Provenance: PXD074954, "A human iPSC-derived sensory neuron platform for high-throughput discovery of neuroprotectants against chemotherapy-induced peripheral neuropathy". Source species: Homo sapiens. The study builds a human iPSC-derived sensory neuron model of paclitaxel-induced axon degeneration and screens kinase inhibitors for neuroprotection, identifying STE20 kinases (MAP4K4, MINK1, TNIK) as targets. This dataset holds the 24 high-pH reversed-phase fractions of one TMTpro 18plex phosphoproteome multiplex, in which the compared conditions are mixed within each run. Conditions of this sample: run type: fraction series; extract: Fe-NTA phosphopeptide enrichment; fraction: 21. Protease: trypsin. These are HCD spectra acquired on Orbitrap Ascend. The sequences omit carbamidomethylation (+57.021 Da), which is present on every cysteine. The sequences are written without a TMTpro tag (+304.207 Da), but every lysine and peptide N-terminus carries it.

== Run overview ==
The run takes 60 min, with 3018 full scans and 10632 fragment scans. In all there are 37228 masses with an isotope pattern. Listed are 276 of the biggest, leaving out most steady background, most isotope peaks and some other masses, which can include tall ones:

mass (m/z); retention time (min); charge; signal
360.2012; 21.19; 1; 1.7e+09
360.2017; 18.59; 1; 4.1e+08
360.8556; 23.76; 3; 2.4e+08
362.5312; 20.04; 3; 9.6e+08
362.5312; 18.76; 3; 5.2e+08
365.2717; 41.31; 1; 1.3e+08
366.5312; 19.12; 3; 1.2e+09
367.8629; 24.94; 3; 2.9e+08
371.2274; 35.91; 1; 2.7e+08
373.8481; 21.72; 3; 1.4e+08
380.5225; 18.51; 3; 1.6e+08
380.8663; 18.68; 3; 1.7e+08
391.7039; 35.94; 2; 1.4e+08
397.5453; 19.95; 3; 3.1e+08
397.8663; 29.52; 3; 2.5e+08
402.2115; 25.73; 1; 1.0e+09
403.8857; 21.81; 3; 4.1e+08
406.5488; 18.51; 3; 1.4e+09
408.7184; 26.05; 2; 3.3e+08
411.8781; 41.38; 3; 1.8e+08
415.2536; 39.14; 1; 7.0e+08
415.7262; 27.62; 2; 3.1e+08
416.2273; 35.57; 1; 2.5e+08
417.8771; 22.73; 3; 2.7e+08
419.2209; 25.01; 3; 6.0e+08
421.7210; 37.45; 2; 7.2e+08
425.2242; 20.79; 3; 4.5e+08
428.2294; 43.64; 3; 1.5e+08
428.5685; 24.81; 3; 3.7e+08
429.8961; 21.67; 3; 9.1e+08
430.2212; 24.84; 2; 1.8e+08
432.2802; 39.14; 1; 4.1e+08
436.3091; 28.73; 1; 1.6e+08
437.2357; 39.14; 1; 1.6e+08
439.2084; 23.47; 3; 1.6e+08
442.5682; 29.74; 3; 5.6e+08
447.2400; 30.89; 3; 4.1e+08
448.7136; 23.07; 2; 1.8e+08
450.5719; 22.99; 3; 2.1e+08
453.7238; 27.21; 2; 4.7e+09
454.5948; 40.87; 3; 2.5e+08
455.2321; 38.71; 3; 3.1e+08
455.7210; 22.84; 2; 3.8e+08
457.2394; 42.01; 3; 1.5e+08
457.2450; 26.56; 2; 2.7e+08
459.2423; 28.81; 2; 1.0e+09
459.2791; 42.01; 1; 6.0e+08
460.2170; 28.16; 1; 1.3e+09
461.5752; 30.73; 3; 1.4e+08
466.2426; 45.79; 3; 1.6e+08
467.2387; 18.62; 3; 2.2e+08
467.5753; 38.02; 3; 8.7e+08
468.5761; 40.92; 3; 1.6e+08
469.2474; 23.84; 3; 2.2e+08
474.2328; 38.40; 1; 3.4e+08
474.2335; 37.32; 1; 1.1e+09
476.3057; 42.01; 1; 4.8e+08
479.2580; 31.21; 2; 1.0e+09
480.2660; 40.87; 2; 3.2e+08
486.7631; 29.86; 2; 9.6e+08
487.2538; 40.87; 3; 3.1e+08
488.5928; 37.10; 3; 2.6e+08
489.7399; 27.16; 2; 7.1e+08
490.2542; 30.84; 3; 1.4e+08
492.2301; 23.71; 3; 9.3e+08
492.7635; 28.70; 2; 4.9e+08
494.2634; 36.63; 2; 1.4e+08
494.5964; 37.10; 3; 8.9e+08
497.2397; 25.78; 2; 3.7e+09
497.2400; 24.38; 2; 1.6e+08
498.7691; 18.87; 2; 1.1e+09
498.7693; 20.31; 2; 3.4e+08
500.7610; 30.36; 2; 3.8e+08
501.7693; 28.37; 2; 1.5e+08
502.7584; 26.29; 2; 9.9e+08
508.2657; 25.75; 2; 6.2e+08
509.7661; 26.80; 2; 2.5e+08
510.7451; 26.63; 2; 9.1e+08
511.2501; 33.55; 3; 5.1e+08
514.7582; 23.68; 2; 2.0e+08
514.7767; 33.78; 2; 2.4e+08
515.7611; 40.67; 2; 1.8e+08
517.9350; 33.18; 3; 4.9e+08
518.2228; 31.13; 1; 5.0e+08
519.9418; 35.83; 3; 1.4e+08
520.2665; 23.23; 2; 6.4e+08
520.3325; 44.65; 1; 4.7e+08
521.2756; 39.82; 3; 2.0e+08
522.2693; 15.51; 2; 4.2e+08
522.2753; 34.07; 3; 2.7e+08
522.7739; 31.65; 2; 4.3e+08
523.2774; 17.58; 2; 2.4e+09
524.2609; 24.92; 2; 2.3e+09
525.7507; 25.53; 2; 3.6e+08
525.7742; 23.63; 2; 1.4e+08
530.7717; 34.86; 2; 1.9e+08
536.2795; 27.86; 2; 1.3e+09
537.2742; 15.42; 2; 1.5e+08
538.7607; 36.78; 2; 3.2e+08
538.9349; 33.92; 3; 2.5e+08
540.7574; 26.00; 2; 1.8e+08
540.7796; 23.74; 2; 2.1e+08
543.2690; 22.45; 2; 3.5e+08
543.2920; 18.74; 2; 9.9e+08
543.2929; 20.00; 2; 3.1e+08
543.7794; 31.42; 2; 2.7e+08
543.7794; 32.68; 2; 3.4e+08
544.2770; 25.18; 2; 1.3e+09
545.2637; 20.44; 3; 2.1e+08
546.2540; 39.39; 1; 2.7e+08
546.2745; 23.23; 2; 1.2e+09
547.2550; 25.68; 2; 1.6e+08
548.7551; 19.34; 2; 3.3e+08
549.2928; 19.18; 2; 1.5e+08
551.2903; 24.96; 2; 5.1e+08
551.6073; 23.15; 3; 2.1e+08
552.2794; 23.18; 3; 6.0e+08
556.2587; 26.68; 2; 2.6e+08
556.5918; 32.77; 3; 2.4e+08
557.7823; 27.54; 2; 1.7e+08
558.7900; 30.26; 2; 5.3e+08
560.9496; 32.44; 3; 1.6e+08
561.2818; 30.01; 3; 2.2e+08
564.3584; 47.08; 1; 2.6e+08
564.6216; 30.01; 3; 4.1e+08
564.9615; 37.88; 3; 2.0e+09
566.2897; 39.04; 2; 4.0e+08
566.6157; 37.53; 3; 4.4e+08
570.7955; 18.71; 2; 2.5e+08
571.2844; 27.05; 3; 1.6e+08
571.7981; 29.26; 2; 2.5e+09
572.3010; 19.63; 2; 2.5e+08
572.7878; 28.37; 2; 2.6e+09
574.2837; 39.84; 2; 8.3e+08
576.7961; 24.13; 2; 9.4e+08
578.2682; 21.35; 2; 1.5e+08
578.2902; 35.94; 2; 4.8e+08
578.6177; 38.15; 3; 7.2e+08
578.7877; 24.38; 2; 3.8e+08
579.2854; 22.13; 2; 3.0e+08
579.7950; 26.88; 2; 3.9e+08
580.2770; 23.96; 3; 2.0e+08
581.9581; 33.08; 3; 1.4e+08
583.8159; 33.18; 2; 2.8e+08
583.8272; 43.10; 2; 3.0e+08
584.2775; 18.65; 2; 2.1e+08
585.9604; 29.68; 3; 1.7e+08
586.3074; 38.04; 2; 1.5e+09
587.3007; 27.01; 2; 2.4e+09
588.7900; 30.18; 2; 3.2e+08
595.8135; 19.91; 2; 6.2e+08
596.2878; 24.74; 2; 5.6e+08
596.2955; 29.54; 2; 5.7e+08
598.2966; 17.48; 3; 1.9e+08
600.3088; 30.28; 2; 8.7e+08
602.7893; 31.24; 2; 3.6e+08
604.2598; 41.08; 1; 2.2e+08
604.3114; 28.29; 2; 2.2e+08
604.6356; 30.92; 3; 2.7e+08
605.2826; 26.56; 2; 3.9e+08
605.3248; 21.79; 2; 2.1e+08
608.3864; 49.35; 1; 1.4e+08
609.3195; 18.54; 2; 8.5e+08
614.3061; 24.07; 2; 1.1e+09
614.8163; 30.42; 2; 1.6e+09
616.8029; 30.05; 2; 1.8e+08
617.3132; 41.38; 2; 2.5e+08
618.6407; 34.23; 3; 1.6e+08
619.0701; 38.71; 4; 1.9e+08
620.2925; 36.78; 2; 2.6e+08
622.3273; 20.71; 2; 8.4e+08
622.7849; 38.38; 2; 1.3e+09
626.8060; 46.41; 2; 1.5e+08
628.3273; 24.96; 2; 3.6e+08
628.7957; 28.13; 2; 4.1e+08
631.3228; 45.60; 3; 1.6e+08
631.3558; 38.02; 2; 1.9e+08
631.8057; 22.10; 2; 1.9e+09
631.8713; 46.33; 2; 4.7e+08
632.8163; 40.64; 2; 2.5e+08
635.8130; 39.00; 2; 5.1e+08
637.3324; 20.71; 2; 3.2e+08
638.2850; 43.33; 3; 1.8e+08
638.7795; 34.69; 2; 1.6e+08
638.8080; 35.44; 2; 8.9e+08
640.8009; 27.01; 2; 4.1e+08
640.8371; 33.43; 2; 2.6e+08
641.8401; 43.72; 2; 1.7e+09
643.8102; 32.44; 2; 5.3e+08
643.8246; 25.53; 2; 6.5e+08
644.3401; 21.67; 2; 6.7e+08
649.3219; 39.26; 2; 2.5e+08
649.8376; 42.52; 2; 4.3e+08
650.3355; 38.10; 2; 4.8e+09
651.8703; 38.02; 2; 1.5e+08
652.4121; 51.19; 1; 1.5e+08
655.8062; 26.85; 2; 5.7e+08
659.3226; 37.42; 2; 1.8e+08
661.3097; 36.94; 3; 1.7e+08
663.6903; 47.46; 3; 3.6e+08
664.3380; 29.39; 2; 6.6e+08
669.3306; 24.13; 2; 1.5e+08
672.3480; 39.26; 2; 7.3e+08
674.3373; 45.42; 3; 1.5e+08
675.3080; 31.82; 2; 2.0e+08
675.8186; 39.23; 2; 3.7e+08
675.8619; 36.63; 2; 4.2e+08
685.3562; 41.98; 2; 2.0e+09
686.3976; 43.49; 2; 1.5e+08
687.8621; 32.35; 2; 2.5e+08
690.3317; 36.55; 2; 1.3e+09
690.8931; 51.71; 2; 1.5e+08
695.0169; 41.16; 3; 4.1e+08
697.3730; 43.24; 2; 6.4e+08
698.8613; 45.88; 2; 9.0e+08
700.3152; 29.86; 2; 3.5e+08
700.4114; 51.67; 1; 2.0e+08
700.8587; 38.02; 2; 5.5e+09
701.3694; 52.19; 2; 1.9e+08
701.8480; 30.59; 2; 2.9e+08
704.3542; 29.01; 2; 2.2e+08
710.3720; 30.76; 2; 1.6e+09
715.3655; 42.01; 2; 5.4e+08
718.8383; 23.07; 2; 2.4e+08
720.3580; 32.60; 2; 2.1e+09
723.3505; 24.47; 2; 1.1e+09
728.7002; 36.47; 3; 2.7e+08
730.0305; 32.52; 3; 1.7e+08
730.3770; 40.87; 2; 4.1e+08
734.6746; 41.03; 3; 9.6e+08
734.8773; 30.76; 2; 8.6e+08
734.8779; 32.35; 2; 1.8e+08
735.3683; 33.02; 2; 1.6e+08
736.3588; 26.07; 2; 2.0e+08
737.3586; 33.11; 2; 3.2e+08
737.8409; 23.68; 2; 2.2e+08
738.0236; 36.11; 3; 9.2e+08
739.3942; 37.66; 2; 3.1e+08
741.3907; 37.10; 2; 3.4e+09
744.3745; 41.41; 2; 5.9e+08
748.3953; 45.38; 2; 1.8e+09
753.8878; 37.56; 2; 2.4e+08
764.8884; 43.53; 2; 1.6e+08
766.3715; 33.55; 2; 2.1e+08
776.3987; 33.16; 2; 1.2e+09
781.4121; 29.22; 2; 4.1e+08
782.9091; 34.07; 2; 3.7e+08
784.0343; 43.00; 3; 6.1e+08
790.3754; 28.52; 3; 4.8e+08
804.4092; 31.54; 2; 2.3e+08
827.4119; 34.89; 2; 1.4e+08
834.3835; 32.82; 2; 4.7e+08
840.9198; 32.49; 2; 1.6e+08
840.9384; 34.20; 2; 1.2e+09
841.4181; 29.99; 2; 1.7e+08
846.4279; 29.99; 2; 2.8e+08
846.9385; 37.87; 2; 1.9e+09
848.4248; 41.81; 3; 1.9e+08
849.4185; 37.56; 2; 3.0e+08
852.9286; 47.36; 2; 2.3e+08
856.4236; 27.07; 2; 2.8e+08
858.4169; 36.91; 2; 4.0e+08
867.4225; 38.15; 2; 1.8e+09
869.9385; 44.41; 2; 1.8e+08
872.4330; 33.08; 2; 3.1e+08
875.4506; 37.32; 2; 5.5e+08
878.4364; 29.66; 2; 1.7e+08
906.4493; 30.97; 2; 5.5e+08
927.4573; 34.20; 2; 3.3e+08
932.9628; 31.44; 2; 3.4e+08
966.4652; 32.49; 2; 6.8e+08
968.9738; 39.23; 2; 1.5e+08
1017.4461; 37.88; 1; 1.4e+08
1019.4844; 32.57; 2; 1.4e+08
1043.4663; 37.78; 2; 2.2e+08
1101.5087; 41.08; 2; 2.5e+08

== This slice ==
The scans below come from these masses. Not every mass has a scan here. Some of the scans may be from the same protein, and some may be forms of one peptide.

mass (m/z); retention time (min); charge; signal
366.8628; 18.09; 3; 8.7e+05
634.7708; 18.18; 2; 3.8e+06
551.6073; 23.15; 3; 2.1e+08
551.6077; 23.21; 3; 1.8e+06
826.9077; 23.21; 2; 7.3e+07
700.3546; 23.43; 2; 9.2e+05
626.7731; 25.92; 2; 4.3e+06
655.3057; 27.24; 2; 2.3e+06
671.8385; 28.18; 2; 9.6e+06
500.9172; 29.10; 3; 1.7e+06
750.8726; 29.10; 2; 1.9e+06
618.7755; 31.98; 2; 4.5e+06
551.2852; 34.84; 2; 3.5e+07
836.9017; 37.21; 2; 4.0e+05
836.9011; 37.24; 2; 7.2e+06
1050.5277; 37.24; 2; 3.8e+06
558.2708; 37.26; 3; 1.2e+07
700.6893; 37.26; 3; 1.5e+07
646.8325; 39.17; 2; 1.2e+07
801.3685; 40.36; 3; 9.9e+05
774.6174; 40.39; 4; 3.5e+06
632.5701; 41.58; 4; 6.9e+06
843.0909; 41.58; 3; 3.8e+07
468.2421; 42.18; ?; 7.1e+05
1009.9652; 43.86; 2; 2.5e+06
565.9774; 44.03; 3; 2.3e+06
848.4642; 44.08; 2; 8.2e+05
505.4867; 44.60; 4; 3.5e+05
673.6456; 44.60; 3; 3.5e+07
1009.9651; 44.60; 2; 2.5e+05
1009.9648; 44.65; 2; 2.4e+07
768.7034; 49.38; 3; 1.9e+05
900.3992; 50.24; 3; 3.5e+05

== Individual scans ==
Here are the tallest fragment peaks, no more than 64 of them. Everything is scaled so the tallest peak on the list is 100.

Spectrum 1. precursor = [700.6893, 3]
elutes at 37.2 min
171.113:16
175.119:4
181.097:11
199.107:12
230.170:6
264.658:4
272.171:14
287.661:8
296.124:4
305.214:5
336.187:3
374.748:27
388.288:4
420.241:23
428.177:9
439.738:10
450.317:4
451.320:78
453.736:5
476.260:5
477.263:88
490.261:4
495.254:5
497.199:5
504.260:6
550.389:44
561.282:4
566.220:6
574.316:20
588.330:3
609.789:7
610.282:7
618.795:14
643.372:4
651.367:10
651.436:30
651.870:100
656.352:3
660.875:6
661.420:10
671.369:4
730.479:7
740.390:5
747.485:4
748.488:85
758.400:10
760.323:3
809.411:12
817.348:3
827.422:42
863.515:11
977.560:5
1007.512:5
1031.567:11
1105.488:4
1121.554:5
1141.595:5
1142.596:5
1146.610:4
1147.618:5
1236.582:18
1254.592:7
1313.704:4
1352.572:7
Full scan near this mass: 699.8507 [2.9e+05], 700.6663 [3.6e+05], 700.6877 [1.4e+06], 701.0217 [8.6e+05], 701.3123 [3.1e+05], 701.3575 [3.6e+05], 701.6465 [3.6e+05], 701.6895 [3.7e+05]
What it could be:
#1 DGPPSS(ph)PTNDPTVK [98%]
Fragment annotation:
451.320	y1
550.389	y2
651.436	y3
748.488	y4
374.748	y4^2+
863.515	y5
977.560	y6
588.330	y8^2+
420.241	b1
477.263	b2
574.316	b3
671.369	b4
758.400	b5
1352.572	b10
730.479	y4-18
740.390	b5-18
827.422	b6-98
1105.488	b8-18
1254.592	b10-98
643.372	a4
171.113	int. PT-28
181.097	int. PT-18
199.107	int. PT
428.177	int. PTND
305.214	whole tag

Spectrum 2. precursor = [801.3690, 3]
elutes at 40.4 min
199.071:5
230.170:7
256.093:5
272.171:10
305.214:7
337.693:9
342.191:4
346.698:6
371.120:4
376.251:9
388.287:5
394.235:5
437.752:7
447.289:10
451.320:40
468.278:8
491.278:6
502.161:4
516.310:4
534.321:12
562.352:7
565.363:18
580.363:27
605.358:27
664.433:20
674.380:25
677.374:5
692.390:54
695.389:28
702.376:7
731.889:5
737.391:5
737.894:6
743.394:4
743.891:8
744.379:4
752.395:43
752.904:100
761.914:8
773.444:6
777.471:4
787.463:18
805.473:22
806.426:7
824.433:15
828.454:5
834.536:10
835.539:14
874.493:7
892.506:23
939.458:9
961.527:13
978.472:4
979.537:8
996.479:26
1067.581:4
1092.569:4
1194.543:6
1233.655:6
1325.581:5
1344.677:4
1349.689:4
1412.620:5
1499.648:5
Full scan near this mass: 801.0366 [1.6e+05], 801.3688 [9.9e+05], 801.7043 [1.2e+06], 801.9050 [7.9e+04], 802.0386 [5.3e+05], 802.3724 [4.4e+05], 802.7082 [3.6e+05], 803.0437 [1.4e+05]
What it could be:
#1 AASASISSMS(ph)EGDEDEK [98%]
Fragment annotation:
451.320	y1
580.363	y2
695.389	y3
824.433	y4
939.458	y5
996.479	y6
376.251	b1
447.289	b2
534.321	b3
605.358	b4
692.390	b5
805.473	b6
892.506	b7
979.537	b8
562.352	y2-18
677.374	y3-18
806.426	y4-18
978.472	y6-18
1194.543	y8-98
1325.581	y9-98
1412.620	y10-98
1499.648	y11-98
516.310	b3-18
674.380	b5-18
787.463	b6-18
874.493	b7-18
961.527	b8-18
1092.569	b9-18
305.214	whole tag

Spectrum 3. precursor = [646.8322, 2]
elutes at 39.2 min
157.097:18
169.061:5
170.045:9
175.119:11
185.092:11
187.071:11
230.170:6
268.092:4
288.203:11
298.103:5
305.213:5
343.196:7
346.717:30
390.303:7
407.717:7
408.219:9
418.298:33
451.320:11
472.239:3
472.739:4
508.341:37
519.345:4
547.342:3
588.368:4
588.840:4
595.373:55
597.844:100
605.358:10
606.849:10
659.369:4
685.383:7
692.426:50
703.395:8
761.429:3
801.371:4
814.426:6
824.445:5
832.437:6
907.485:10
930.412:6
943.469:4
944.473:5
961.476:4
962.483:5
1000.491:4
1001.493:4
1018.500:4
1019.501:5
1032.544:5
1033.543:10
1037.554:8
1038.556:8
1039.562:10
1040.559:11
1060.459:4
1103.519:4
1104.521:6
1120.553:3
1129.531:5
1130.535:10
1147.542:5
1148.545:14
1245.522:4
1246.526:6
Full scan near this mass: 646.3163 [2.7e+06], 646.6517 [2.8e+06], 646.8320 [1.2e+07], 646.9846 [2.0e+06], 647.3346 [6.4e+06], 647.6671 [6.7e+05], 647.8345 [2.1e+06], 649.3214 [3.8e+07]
What it could be:
#1 ELYNT(ph)IR [85%]
#2 EIYNT(ph)IR [15%]
Fragment annotation (top candidate):
175.119	y1
288.203	y2
547.342	b2
824.445	b4
761.429	y6-98
907.485	b5-98
519.345	a2
597.844	prec-98^2+
305.213	whole tag

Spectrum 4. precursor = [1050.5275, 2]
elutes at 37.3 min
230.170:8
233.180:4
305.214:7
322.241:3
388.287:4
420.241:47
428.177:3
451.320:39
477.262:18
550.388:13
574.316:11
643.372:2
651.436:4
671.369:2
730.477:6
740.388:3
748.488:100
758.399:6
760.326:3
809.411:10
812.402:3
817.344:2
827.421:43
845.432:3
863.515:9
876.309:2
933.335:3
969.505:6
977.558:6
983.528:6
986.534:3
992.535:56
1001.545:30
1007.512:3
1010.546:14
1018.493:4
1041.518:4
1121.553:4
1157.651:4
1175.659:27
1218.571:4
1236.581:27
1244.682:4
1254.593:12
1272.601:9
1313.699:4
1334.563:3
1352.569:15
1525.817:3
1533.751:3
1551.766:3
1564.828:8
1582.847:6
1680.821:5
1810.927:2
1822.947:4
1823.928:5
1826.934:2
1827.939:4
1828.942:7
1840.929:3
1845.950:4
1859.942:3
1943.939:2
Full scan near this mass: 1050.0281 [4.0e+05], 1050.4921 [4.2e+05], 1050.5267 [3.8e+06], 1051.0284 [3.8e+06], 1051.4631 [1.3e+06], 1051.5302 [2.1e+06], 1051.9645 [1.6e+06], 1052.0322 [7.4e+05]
The same neutral mass as scan 1, in a different charge state and at about the same time. Recurring here: scan 1's b5, b10, y1, y2, y3, y4, y5 and y6.
What it could be:
#1 DGPPSS(ph)PTNDPTVK [95%]
Fragment annotation:
451.320	y1
550.388	y2
651.436	y3
748.488	y4
863.515	y5
977.558	y6
1175.659	y8
812.402	y12^2+
1680.821	y13
420.241	b1
477.262	b2
574.316	b3
671.369	b4
758.399	b5
1352.569	b10
730.477	y4-18
1157.651	y8-18
1244.682	y9-98
1525.817	y12-98
1582.847	y13-98
740.388	b5-18
827.421	b6-98
1254.593	b10-98
1334.563	b10-18
1551.766	b13-98
643.372	a4
1001.545	prec-98^2+
1041.518	prec-18^2+
428.177	int. PTND
305.214	whole tag

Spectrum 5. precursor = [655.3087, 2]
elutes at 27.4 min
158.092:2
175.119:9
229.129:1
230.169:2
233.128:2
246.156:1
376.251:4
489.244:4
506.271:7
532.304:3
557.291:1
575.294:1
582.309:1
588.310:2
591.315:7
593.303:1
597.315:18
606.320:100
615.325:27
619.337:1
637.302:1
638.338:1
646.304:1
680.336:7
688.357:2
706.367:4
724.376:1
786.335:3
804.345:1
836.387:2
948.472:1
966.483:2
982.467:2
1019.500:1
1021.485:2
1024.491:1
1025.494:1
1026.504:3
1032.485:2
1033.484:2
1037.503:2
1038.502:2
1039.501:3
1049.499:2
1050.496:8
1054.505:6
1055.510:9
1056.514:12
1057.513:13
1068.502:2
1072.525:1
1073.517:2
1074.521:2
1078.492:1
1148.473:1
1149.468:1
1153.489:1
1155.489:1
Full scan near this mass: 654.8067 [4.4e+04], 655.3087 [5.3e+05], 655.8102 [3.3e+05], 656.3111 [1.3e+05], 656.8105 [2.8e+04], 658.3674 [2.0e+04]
What it could be:
#1 ASS(ph)SSPYAR [65%]
#2 AS(ph)SSSPYAR [35%]
Fragment annotation (top candidate):
175.119	y1
246.156	y2
506.271	y4
593.303	y5
680.336	y6
376.251	b1
804.345	b5
158.092	y1-17
229.129	y2-17
489.244	y4-17
575.294	y5-18
836.387	y8-98
532.304	b3-98
619.337	b4-98
706.367	b5-98
786.335	b5-18
966.483	b7-98
606.320	prec-98^2+
646.304	prec-18^2+

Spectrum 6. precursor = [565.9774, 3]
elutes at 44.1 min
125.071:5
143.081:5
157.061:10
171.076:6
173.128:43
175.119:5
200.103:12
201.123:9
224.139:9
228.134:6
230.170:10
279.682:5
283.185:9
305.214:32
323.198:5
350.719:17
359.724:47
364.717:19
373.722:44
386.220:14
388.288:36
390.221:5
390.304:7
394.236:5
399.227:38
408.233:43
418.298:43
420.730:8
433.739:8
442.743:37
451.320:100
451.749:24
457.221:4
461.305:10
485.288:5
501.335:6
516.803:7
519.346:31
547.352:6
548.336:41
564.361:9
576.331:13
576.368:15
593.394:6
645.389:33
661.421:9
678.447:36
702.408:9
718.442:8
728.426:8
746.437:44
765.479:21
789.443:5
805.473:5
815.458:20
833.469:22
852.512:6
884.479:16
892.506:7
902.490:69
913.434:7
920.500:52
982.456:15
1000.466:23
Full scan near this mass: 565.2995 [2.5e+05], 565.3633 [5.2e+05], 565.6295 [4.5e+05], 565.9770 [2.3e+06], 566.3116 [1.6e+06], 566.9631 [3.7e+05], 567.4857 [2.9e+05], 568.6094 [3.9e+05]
What it could be:
#1 LTGS(ph)TSSLNK [98%]
Fragment annotation:
451.320	y1
283.185	y2^2+
678.447	y3
765.479	y4
852.512	y5
418.298	b1
519.346	b2
576.368	b3
547.352	y2-18
548.336	y2-17
661.421	y3-17
501.335	b2-18
645.389	b4-98
746.437	b5-98
833.469	b6-98
913.434	b6-18
920.500	b7-98
1000.466	b7-18
390.304	a1
173.128	int. SL-28
201.123	int. SL
228.134	int. LN
305.214	whole tag

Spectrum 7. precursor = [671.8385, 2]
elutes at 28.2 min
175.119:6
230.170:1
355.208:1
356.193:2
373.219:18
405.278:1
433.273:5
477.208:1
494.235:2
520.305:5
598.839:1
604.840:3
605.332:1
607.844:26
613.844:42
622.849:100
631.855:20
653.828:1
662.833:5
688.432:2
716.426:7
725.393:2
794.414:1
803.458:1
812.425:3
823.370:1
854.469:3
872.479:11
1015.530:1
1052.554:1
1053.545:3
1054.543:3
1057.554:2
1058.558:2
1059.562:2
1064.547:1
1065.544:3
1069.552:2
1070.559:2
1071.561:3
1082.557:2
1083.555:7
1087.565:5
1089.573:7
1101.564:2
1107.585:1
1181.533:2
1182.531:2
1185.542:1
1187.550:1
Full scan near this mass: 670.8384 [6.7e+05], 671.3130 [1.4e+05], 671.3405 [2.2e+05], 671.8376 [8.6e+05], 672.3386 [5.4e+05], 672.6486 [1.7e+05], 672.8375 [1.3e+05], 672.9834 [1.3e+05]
What it could be:
#1 QSPVSS(ph)PTR [99%]
Fragment annotation:
175.119	y1
373.219	y3
823.370	y7
433.273	b1
520.305	b2
716.426	b4
803.458	b5
355.208	y3-18
356.193	y3-17
725.393	y7-98
812.425	y8-98
872.479	b6-98
405.278	a1
688.432	a4
622.849	prec-98^2+
662.833	prec-18^2+

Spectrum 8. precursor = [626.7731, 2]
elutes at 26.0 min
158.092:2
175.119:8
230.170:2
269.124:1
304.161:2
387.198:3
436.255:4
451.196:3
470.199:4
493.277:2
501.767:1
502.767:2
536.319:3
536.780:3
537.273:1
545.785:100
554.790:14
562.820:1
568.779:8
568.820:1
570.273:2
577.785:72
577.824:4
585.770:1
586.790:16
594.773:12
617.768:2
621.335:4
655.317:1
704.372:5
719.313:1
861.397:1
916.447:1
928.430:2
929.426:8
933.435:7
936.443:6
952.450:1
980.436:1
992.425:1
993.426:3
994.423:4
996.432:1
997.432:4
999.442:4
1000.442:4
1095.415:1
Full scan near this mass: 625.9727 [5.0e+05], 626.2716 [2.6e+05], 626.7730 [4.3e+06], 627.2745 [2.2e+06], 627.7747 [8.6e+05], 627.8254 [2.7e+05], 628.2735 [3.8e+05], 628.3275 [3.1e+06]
What it could be:
#1 MGQT(ph)M(ox)ER [99%]
Fragment annotation:
175.119	y1
304.161	y2
451.196	y3
436.255	b1
493.277	b2
621.335	b3
158.092	y1-17
387.198	y3-64
719.313	y6-98
704.372	b4-98
577.785	prec-98^2+
594.773	prec-64^2+
617.768	prec-18^2+

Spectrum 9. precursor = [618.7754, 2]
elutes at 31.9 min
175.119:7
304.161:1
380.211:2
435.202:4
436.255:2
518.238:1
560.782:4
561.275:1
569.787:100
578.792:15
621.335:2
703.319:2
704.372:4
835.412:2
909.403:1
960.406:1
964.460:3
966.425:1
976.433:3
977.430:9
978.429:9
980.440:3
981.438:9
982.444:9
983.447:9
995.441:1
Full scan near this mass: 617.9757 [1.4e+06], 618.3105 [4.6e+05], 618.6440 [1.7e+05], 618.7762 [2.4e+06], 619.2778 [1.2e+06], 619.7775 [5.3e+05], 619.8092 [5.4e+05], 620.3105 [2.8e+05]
Compared with scan 8, the neutral mass is about 16.00 Da lighter. The peaks in common include that scan's b1, b3, y1 and y2. Shifted by that mass: scan 8's y3 to 435.202.
What it could be:
#1 MGQT(ph)MER [99%]
Fragment annotation:
175.119	y1
304.161	y2
435.202	y3
436.255	b1
621.335	b3
518.238	y4-98
703.319	y6-98
704.372	b4-98
835.412	b5-98
964.460	b6-98
569.787	prec-98^2+

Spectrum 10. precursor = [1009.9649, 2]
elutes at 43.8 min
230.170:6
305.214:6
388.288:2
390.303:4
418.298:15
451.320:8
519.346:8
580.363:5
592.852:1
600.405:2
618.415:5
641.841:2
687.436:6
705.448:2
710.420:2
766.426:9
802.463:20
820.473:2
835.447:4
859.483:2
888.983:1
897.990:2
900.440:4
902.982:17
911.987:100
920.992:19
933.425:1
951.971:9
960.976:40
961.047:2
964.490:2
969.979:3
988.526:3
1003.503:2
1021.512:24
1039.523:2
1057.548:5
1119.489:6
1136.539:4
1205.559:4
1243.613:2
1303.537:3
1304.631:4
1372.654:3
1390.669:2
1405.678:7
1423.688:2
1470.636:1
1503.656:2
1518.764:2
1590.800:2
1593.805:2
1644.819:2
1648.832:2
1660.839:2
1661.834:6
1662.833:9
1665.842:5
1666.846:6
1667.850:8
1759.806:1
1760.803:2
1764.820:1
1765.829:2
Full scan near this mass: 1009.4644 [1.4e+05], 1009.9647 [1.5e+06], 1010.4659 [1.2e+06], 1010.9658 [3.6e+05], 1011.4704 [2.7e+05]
What it could be:
#1 LTVS(ph)DGES(ph)GEEK [99%]
Fragment annotation:
451.320	y1
580.363	y2
766.426	y4
933.425	y5
1119.489	y7
418.298	b1
519.346	b2
618.415	b3
900.440	b5
835.447	y5-98
964.490	y6-98
1021.512	y7-98
1136.539	y8-98
1303.537	y9-98
1503.656	y11-98
600.405	b3-18
687.436	b4-98
802.463	b5-98
859.483	b6-98
988.526	b7-98
1470.636	b11-98
390.303	a1
960.976	prec-98^2+
305.214	whole tag

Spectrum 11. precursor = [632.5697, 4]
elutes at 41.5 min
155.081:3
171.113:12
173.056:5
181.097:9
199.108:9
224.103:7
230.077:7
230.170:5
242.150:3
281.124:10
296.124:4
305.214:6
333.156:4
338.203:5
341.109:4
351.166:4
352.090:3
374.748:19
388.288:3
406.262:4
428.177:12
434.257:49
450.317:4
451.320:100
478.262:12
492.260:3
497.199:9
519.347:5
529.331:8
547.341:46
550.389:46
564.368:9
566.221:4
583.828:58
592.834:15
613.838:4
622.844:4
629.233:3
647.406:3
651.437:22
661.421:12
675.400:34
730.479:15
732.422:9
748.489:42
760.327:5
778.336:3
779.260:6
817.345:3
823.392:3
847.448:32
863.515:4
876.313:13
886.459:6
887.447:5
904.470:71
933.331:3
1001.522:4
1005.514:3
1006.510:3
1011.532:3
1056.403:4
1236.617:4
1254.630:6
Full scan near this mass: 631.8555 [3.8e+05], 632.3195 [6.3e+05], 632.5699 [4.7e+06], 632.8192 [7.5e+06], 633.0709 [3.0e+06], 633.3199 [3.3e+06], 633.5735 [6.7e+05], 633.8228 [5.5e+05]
Compared with scan 1, the neutral mass is about 427.20 Da heavier. The peaks in common include that scan's y1, y2, y3, y4, y4^2+ and y5. Moved by the same mass: scan 1's b1 to 847.448 (b5 here), b2 to 904.470 (b6 here), b3 to 1001.522 (b7 here).
What it could be:
#1 ELQGDGPPSS(ph)PTNDPTVK [85%]
#2 ELQGDGPPSSPT(ph)NDPTVK [5%]
#3 ELQGDGPPS(ph)SPTNDPTVK [5%]
Fragment annotation (top candidate):
451.320	y1
550.389	y2
651.437	y3
748.489	y4
374.748	y4^2+
863.515	y5
434.257	b1
547.341	b2
675.400	b3
732.422	b4
847.448	b5
904.470	b6
1001.522	b7
730.479	y4-18
622.844	y9-98^2+
529.331	b2-18
886.459	b6-18
887.447	b6-17
1254.630	b10-98
406.262	a1
519.347	a2
647.406	a3
155.081	int. GP
171.113	int. PT-28
173.056	int. GD
181.097	int. PT-18
199.108	int. PT
230.077	int. ND
242.150	int. LQ
352.090	int. PSS(ph)
428.177	int. PTND
305.214	whole tag

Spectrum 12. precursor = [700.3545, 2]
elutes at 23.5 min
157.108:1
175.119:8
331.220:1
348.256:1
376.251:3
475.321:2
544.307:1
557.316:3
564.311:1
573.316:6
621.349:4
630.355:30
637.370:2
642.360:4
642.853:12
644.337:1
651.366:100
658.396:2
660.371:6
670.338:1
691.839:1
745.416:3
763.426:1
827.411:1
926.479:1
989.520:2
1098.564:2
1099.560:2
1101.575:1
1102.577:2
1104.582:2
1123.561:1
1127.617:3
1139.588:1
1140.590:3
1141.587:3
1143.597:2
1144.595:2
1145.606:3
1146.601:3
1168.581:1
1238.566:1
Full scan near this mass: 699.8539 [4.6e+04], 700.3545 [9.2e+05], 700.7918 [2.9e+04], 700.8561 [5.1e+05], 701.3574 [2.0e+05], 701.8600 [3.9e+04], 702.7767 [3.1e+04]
What it could be:
#1 AVSGGS(ph)PERR [50%]
#2 AVS(ph)GGSPERR [45%]
Fragment annotation (top candidate):
175.119	y1
331.220	y2
557.316	y4
376.251	b1
475.321	b2
157.108	y1-18
827.411	y8-98
926.479	y9-98
745.416	b6-98
1127.617	b9-98
564.311	b9-98^2+
348.256	a1
651.366	prec-98^2+
691.839	prec-17^2+

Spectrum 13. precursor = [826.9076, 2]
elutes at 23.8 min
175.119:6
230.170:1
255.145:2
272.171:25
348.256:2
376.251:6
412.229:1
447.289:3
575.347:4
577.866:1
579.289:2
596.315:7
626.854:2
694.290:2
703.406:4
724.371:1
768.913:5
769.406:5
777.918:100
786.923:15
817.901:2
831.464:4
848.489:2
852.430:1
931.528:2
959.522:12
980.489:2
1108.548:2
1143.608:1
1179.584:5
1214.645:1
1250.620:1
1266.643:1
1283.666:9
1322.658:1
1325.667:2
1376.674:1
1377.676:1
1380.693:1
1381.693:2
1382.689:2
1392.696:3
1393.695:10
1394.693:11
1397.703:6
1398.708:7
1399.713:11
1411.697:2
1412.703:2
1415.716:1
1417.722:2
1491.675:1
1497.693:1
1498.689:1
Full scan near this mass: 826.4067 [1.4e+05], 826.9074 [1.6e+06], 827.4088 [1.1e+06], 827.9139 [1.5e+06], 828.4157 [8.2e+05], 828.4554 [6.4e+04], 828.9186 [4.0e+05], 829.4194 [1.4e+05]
What it could be:
#1 AAQQQQPSAS(ph)PR [99%]
Fragment annotation:
175.119	y1
272.171	y2
694.290	y6
376.251	b1
447.289	b2
575.347	b3
703.406	b4
831.464	b5
959.522	b6
1143.608	b8
1214.645	b9
255.145	y2-17
412.229	y4-98
596.315	y6-98
724.371	y7-98
852.430	y8-98
980.489	y9-98
1108.548	y10-98
1179.584	y11-98
1283.666	b10-98
348.256	a1
931.528	a6
777.918	prec-98^2+
817.901	prec-18^2+

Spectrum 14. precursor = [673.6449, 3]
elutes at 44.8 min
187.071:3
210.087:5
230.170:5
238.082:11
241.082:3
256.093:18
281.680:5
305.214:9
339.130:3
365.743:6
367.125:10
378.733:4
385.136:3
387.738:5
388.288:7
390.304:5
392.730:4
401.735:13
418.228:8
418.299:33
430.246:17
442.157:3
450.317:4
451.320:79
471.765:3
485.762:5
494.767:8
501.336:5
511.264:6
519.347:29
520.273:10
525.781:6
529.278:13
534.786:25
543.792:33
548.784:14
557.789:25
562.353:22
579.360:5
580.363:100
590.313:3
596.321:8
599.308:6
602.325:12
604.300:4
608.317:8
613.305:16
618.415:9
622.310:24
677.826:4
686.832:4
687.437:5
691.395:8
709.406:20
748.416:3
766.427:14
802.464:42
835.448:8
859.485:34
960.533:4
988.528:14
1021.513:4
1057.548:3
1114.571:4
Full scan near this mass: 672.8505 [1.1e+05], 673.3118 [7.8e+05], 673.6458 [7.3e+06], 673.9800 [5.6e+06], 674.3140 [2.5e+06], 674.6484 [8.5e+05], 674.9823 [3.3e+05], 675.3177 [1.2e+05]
Same neutral mass as scan 10, in a different charge state. Recurring here: that scan's b1, b2, b3, y1, y2 and y4.
What it could be:
#1 LTVS(ph)DGES(ph)GEEK [99%]
Fragment annotation:
451.320	y1
580.363	y2
709.406	y3
766.427	y4
418.299	b1
519.347	b2
618.415	b3
562.353	y2-18
281.680	y2-18^2+
691.395	y3-18
748.416	y4-18
835.448	y5-98
418.228	y5-98^2+
1021.513	y7-98
511.264	y7-98^2+
501.336	b2-18
687.437	b4-98
802.464	b5-98
859.485	b6-98
988.528	b7-98
390.304	a1
187.071	int. GE
305.214	whole tag

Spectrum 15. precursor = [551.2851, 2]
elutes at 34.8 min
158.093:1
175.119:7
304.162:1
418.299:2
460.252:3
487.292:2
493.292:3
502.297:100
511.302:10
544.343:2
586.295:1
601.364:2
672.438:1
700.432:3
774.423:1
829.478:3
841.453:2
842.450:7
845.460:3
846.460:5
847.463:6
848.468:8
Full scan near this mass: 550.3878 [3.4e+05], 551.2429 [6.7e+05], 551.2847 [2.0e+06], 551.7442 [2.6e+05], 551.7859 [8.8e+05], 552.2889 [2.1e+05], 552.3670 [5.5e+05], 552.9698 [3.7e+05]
What it could be:
#1 IGS(ph)GVER [99%]
Fragment annotation:
175.119	y1
304.162	y2
460.252	y4
418.299	b1
158.093	y1-17
586.295	y6-98
544.343	b3-98
601.364	b4-98
700.432	b5-98
829.478	b6-98
502.297	prec-98^2+

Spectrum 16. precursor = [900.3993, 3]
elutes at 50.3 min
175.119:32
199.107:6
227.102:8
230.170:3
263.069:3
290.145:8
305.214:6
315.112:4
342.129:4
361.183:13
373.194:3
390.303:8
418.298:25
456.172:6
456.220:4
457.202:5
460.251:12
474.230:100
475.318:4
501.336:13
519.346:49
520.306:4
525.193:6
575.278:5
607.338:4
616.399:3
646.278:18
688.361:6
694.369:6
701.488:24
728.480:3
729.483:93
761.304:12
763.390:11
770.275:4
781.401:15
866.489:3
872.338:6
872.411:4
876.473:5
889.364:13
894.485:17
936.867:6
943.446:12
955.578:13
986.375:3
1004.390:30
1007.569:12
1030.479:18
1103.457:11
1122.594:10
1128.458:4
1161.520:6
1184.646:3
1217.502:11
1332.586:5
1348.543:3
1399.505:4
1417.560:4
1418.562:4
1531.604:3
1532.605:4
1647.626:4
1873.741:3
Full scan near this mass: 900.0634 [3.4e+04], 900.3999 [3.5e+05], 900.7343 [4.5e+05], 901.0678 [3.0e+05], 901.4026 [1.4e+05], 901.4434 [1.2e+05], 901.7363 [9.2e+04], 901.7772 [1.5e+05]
What it could be:
#1 SQSSSLLDM(ox)GNMSAS(ph)DLDVADR [98%]
Fragment annotation:
175.119	y1
290.145	y2
361.183	y3
460.251	y4
575.278	y5
688.361	y6
1128.458	y10
520.306	b2
607.338	b3
694.369	b4
781.401	b5
894.485	b6
1007.569	b7
1122.594	b8
872.411	y8-98
943.446	y9-98
1030.479	y10-98
1161.520	y11-98
1332.586	y13-98
763.390	b5-18
876.473	b6-18
866.489	a6
305.214	whole tag
Probable co-eluting peptide: LTPLPEDNS(ph)MNVDQDGDPSDR, charge 3, m/z 900.40; its peaks: y4 474.230, b2 519.346, b3 616.399, y6 646.278, b4 729.483, y7 761.304, y8 889.364, b6 955.578, y9 1004.390, y10 1103.457, b8 1184.646, y11 1217.502, y12 1348.543

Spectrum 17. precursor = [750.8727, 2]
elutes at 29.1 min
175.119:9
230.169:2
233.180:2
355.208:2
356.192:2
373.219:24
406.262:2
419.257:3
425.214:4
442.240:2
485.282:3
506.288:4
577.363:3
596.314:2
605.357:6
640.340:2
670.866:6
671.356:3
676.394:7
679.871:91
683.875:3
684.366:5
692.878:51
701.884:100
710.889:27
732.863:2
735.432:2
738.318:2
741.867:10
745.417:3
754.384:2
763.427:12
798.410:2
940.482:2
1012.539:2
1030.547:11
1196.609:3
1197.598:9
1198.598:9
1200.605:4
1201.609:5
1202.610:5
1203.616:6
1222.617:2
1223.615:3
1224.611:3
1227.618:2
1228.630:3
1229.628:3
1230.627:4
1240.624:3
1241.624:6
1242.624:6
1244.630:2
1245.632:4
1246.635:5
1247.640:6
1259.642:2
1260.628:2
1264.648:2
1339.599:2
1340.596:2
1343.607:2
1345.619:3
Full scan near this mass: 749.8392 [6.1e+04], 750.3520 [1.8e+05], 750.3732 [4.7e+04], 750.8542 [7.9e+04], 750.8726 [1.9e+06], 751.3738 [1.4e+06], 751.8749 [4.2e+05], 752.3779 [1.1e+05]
What it could be:
#1 NSVASPTS(ph)PTR [98%]
Fragment annotation:
175.119	y1
373.219	y3
738.318	y6
419.257	b1
506.288	b2
605.357	b3
676.394	b4
763.427	b5
355.208	y3-18
356.192	y3-17
442.240	y4-98
640.340	y6-98
798.410	y8-98
745.417	b5-18
1030.547	b8-98
577.363	a3
735.432	a5
701.884	prec-98^2+
741.867	prec-18^2+

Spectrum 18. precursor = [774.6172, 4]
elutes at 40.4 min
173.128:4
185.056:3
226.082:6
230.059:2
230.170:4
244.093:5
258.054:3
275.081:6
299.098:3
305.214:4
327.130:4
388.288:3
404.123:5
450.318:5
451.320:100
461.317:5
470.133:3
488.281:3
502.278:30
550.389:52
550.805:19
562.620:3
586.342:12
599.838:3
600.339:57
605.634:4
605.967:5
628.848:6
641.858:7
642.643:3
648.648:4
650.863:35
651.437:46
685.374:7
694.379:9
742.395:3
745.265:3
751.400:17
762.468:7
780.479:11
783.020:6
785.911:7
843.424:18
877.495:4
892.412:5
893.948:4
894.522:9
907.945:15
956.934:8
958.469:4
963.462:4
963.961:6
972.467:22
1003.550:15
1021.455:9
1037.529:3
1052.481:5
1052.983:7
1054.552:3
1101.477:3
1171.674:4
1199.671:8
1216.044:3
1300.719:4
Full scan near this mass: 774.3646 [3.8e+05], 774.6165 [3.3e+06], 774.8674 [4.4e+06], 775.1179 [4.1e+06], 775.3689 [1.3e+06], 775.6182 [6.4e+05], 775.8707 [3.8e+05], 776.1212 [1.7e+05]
What it could be:
#1 RPTETNPVTS(ph)NSDEECNETVK [55%]
#2 RPTETNPVTSNS(ph)DEECNETVK [45%]
Fragment annotation (top candidate):
451.320	y1
550.389	y2
651.437	y3
780.479	y4
894.522	y5
1054.552	y6
461.317	b1
1003.550	b6
502.278	b6^2+
550.805	b7^2+
1199.671	b8
600.339	b8^2+
1300.719	b9
650.863	b9^2+
892.412	b13^2+
956.934	b14^2+
1021.455	b15^2+
1101.477	b16^2+
762.468	y4-18
877.495	y5-17
1037.529	y6-17
641.858	b9-18^2+
685.374	b10-98^2+
742.395	b11-98^2+
785.911	b12-98^2+
843.424	b13-98^2+
907.945	b14-98^2+
972.467	b15-98^2+
1052.481	b16-98^2+
1171.674	a8
226.082	int. NE-18
244.093	int. NE
275.081	int. CN
404.123	int. ECN
305.214	whole tag
1052.983	b16-98^2+ M+1

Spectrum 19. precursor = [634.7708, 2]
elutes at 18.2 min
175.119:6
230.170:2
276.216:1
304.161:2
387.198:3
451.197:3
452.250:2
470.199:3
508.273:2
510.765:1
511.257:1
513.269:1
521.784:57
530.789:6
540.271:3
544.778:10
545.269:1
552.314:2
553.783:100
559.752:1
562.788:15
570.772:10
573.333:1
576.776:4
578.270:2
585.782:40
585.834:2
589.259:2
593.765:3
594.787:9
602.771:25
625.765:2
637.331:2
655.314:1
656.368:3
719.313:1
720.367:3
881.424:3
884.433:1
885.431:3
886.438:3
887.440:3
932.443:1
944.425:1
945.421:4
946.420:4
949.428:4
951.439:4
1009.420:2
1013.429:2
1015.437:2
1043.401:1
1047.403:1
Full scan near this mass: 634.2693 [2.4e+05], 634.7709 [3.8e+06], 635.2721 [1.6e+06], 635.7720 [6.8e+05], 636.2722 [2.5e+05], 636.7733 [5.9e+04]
Relative to scan 8, the neutral mass is about 16.00 Da heavier. Shared peaks include that scan's y1, y2 and y3. Shifted by that mass: that scan's b1 to 452.250, b3 to 637.331.
What it could be:
#1 M(ox)GQT(ph)M(ox)ER [99%]
Fragment annotation:
175.119	y1
304.161	y2
451.197	y3
452.250	b1
637.331	b3
387.198	y3-64
719.313	y6-98
573.333	b3-64
720.367	b4-98
585.782	prec-98^2+
602.771	prec-64^2+
625.765	prec-18^2+

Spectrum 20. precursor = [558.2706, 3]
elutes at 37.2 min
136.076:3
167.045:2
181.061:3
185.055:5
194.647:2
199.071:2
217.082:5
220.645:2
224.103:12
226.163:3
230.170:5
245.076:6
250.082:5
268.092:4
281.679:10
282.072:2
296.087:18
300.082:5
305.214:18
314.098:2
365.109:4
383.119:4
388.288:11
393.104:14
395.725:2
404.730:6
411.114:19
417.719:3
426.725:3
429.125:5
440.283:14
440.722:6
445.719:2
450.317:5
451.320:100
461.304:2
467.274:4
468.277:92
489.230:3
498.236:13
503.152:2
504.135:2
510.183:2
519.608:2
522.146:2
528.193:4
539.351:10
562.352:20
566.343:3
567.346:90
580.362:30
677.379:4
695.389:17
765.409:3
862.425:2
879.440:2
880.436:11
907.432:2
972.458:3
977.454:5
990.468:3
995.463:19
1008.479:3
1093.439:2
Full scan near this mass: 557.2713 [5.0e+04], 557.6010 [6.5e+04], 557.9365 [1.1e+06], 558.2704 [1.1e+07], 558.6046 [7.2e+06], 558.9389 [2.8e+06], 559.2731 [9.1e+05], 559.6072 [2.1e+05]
What it could be:
#1 YVES(ph)DDEK [99%]
Fragment annotation:
451.320	y1
226.163	y1^2+
580.362	y2
695.389	y3
468.277	b1
567.346	b2
1093.439	b6
562.352	y2-18
281.679	y2-18^2+
677.379	y3-18
879.440	y5-98
1008.479	y6-98
765.409	b4-98
880.436	b5-98
995.463	b6-98
440.283	a1
539.351	a2
217.082	int. DE-28
245.076	int. DE
136.076	Imm-Y
305.214	whole tag

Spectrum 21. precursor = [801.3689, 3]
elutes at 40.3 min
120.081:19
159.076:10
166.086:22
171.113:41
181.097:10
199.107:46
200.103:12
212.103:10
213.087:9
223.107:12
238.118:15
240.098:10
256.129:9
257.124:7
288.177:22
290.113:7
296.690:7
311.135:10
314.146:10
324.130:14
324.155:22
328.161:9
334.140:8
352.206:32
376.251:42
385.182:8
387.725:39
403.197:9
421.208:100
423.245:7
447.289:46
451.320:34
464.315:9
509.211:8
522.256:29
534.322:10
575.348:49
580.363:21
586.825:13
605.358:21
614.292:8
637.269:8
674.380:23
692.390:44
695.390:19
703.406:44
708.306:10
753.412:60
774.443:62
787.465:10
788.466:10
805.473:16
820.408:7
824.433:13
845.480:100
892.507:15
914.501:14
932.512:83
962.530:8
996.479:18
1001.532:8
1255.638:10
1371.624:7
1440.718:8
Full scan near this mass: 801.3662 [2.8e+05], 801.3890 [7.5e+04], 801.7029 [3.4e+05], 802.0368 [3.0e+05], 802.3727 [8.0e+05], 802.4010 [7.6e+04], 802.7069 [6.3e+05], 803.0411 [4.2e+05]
The same precursor as scan 2 and at about the same time. A modification may sit on another residue here, which would move the fragments between the two sites. Shared peaks include that scan's b5, b6, b7, y1, y2, y3, y4 and y6.
What it could be:
#1 AASASISS(ph)MSEGDEDEK [70%]
#2 AASASISSMS(ph)EGDEDEK [25%]
Fragment annotation (top candidate):
451.320	y1
580.363	y2
695.390	y3
824.433	y4
996.479	y6
376.251	b1
447.289	b2
534.322	b3
605.358	b4
692.390	b5
805.473	b6
892.507	b7
674.380	b5-18
787.465	b6-18

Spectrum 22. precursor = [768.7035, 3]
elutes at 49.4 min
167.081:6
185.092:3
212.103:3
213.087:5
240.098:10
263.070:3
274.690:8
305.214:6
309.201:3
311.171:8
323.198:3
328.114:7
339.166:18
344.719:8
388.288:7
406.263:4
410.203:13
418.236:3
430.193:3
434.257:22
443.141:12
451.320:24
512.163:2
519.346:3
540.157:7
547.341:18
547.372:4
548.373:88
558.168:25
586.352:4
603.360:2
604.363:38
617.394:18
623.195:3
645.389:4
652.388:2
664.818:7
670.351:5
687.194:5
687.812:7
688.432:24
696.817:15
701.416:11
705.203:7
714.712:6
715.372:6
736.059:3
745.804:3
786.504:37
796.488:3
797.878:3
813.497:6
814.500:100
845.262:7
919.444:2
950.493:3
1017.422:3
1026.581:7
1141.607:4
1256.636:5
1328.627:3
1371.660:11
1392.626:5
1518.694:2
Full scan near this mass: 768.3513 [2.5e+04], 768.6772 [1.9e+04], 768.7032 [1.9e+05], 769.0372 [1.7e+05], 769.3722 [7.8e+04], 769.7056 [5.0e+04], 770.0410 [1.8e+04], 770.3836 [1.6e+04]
What it could be:
#1 ELGPLPDDDDM(ox)AS(ph)PK [99%]
Fragment annotation:
451.320	y1
548.373	y2
274.690	y2^2+
715.372	y3
745.804	y10^2+
434.257	b1
547.341	b2
604.363	b3
701.416	b4
814.500	b5
1026.581	b7
1141.607	b8
1256.636	b9
1371.660	b10
1518.694	b11
617.394	y3-98
309.201	y3-98^2+
688.432	y4-98
344.719	y4-98^2+
418.236	y5-98^2+
950.493	y6-98
1392.626	y10-98
696.817	y10-98^2+
586.352	b3-18
796.488	b5-18
406.263	a1
519.346	a2
786.504	a5
185.092	int. PD-28
213.087	int. PD
263.070	int. DM(ox)
328.114	int. PDD
443.141	int. PDDD
558.168	int. PDDDD
705.203	int. PDDDDM(ox)
305.214	whole tag

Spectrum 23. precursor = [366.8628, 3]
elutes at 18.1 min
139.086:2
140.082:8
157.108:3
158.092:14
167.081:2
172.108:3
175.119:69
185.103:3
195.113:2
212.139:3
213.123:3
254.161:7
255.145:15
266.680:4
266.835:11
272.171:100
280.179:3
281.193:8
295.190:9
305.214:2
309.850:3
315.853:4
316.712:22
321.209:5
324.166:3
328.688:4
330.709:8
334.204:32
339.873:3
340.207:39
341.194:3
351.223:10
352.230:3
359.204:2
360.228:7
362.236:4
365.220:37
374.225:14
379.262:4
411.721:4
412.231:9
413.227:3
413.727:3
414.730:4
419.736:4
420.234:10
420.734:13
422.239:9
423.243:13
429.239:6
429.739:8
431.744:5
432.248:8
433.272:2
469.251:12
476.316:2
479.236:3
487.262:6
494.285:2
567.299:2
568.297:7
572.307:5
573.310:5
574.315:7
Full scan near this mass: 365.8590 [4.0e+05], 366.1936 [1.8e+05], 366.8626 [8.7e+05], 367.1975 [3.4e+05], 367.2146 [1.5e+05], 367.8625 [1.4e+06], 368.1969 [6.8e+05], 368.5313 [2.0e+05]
What it could be:
#1 GARAS(ph)PR [99%]
Fragment annotation:
175.119	y1
272.171	y2
362.236	b1
433.272	b2
295.190	b3^2+
330.709	b4^2+
157.108	y1-18
158.092	y1-17
254.161	y2-18
255.145	y2-17
341.194	y3-98
412.231	y4-98
365.220	b5-98^2+
334.204	prec-98^3+
305.214	whole tag

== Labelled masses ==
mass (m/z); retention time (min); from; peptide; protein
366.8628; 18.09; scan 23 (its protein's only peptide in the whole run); GARAS(ph)PR; TYK2 (rests on one peptide)
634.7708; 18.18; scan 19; M(ox)GQT(ph)M(ox)ER; HNRNPM
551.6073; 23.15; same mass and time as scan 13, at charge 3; AAQQQQPSAS(ph)PR; PBRM1
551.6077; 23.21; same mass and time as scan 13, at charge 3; AAQQQQPSAS(ph)PR; PBRM1
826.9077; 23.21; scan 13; AAQQQQPSAS(ph)PR; PBRM1
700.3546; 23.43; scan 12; AVSGGS(ph)PERR (site uncertain); CCDC120
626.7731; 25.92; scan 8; MGQT(ph)M(ox)ER; HNRNPM
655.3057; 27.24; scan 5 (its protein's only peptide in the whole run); ASS(ph)SSPYAR (site uncertain); CACNG4 (rests on one peptide)
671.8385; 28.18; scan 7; QSPVSS(ph)PTR; PCYT1B
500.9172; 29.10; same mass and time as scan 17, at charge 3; NSVASPTS(ph)PTR; CCDC120
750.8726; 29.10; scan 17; NSVASPTS(ph)PTR; CCDC120
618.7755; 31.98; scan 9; MGQT(ph)MER; HNRNPM
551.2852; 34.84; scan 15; IGS(ph)GVER; HNRNPM
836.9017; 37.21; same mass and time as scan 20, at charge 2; YVES(ph)DDEK; ATRX
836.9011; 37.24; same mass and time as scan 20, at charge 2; YVES(ph)DDEK; ATRX
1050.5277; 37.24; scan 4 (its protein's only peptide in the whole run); DGPPSS(ph)PTNDPTVK; CHD3 (or a close relative) (rests on one peptide)
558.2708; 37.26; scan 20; YVES(ph)DDEK; ATRX
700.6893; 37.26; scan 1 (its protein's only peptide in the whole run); DGPPSS(ph)PTNDPTVK; CHD3 (or a close relative) (rests on one peptide)
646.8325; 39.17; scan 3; ELYNT(ph)IR; PBRM1 (or a close relative)
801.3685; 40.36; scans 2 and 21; AASASISSMS(ph)EGDEDEK; PCYT1B
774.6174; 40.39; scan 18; RPTETNPVTS(ph)NSDEECNETVK (site uncertain); ATRX
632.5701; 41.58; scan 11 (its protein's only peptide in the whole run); ELQGDGPPSS(ph)PTNDPTVK (site uncertain); CHD3 (or a close relative) (rests on one peptide)
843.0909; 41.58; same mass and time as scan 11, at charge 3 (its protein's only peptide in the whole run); ELQGDGPPSS(ph)PTNDPTVK (site uncertain); CHD3 (or a close relative) (rests on one peptide)
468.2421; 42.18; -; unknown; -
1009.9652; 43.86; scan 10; LTVS(ph)DGES(ph)GEEK; ATRX
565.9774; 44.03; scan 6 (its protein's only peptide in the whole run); LTGS(ph)TSSLNK; EXOC1 (rests on one peptide)
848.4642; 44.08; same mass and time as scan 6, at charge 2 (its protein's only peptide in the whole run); LTGS(ph)TSSLNK; EXOC1 (rests on one peptide)
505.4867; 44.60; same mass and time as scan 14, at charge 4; LTVS(ph)DGES(ph)GEEK; ATRX
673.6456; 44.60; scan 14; LTVS(ph)DGES(ph)GEEK; ATRX
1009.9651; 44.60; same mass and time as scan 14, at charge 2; LTVS(ph)DGES(ph)GEEK; ATRX
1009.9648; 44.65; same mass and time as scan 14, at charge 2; LTVS(ph)DGES(ph)GEEK; ATRX
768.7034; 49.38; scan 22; ELGPLPDDDDM(ox)AS(ph)PK; PBRM1
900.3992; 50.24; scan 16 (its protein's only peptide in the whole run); SQSSSLLDM(ox)GNMSAS(ph)DLDVADR; EXOC1 (rests on one peptide)

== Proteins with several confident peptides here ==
- Scans 1, 4 and 11: 2 peptides of Isoform 3 of Chromodomain-helicase-DNA-binding protein 3 (CHD3, Q12873-3). These scans cover residues 763-780 of its 2059 residues. Each could also come from a close relative.
- Scans 2, 7 and 21: 2 peptides of Choline-phosphate cytidylyltransferase B (PCYT1B, Q9Y5K3). These scans cover residues 318-326 and 353-369 of its 369 residues.
- Scans 3, 13 and 22: 3 peptides of Protein polybromo-1 (PBRM1, Q86U86). These scans cover residues 52-58, 624-638 and 1444-1455 of its 1689 residues. 1 of the peptides could also come from a close relative.
- Scans 6 and 16: 2 peptides of Exocyst complex component 1 (EXOC1, Q9NV70). These scans cover residues 467-476 and 487-508 of its 894 residues.
- Scans 8, 9, 15 and 19: 2 peptides of Heterogeneous nuclear ribonucleoprotein M (HNRNPM, P52272). These scans cover residues 472-485 of its 730 residues.
- Scans 10, 14, 18 and 20: 3 peptides of Transcriptional regulator ATRX (ATRX, P46100). These scans cover residues 89-96, 666-686 and 1345-1356 of its 2492 residues.
- Scans 12 and 17: 2 peptides of Coiled-coil domain-containing protein 120 (CCDC120, Q96HB5). These scans cover residues 251-260 and 279-289 of its 630 residues.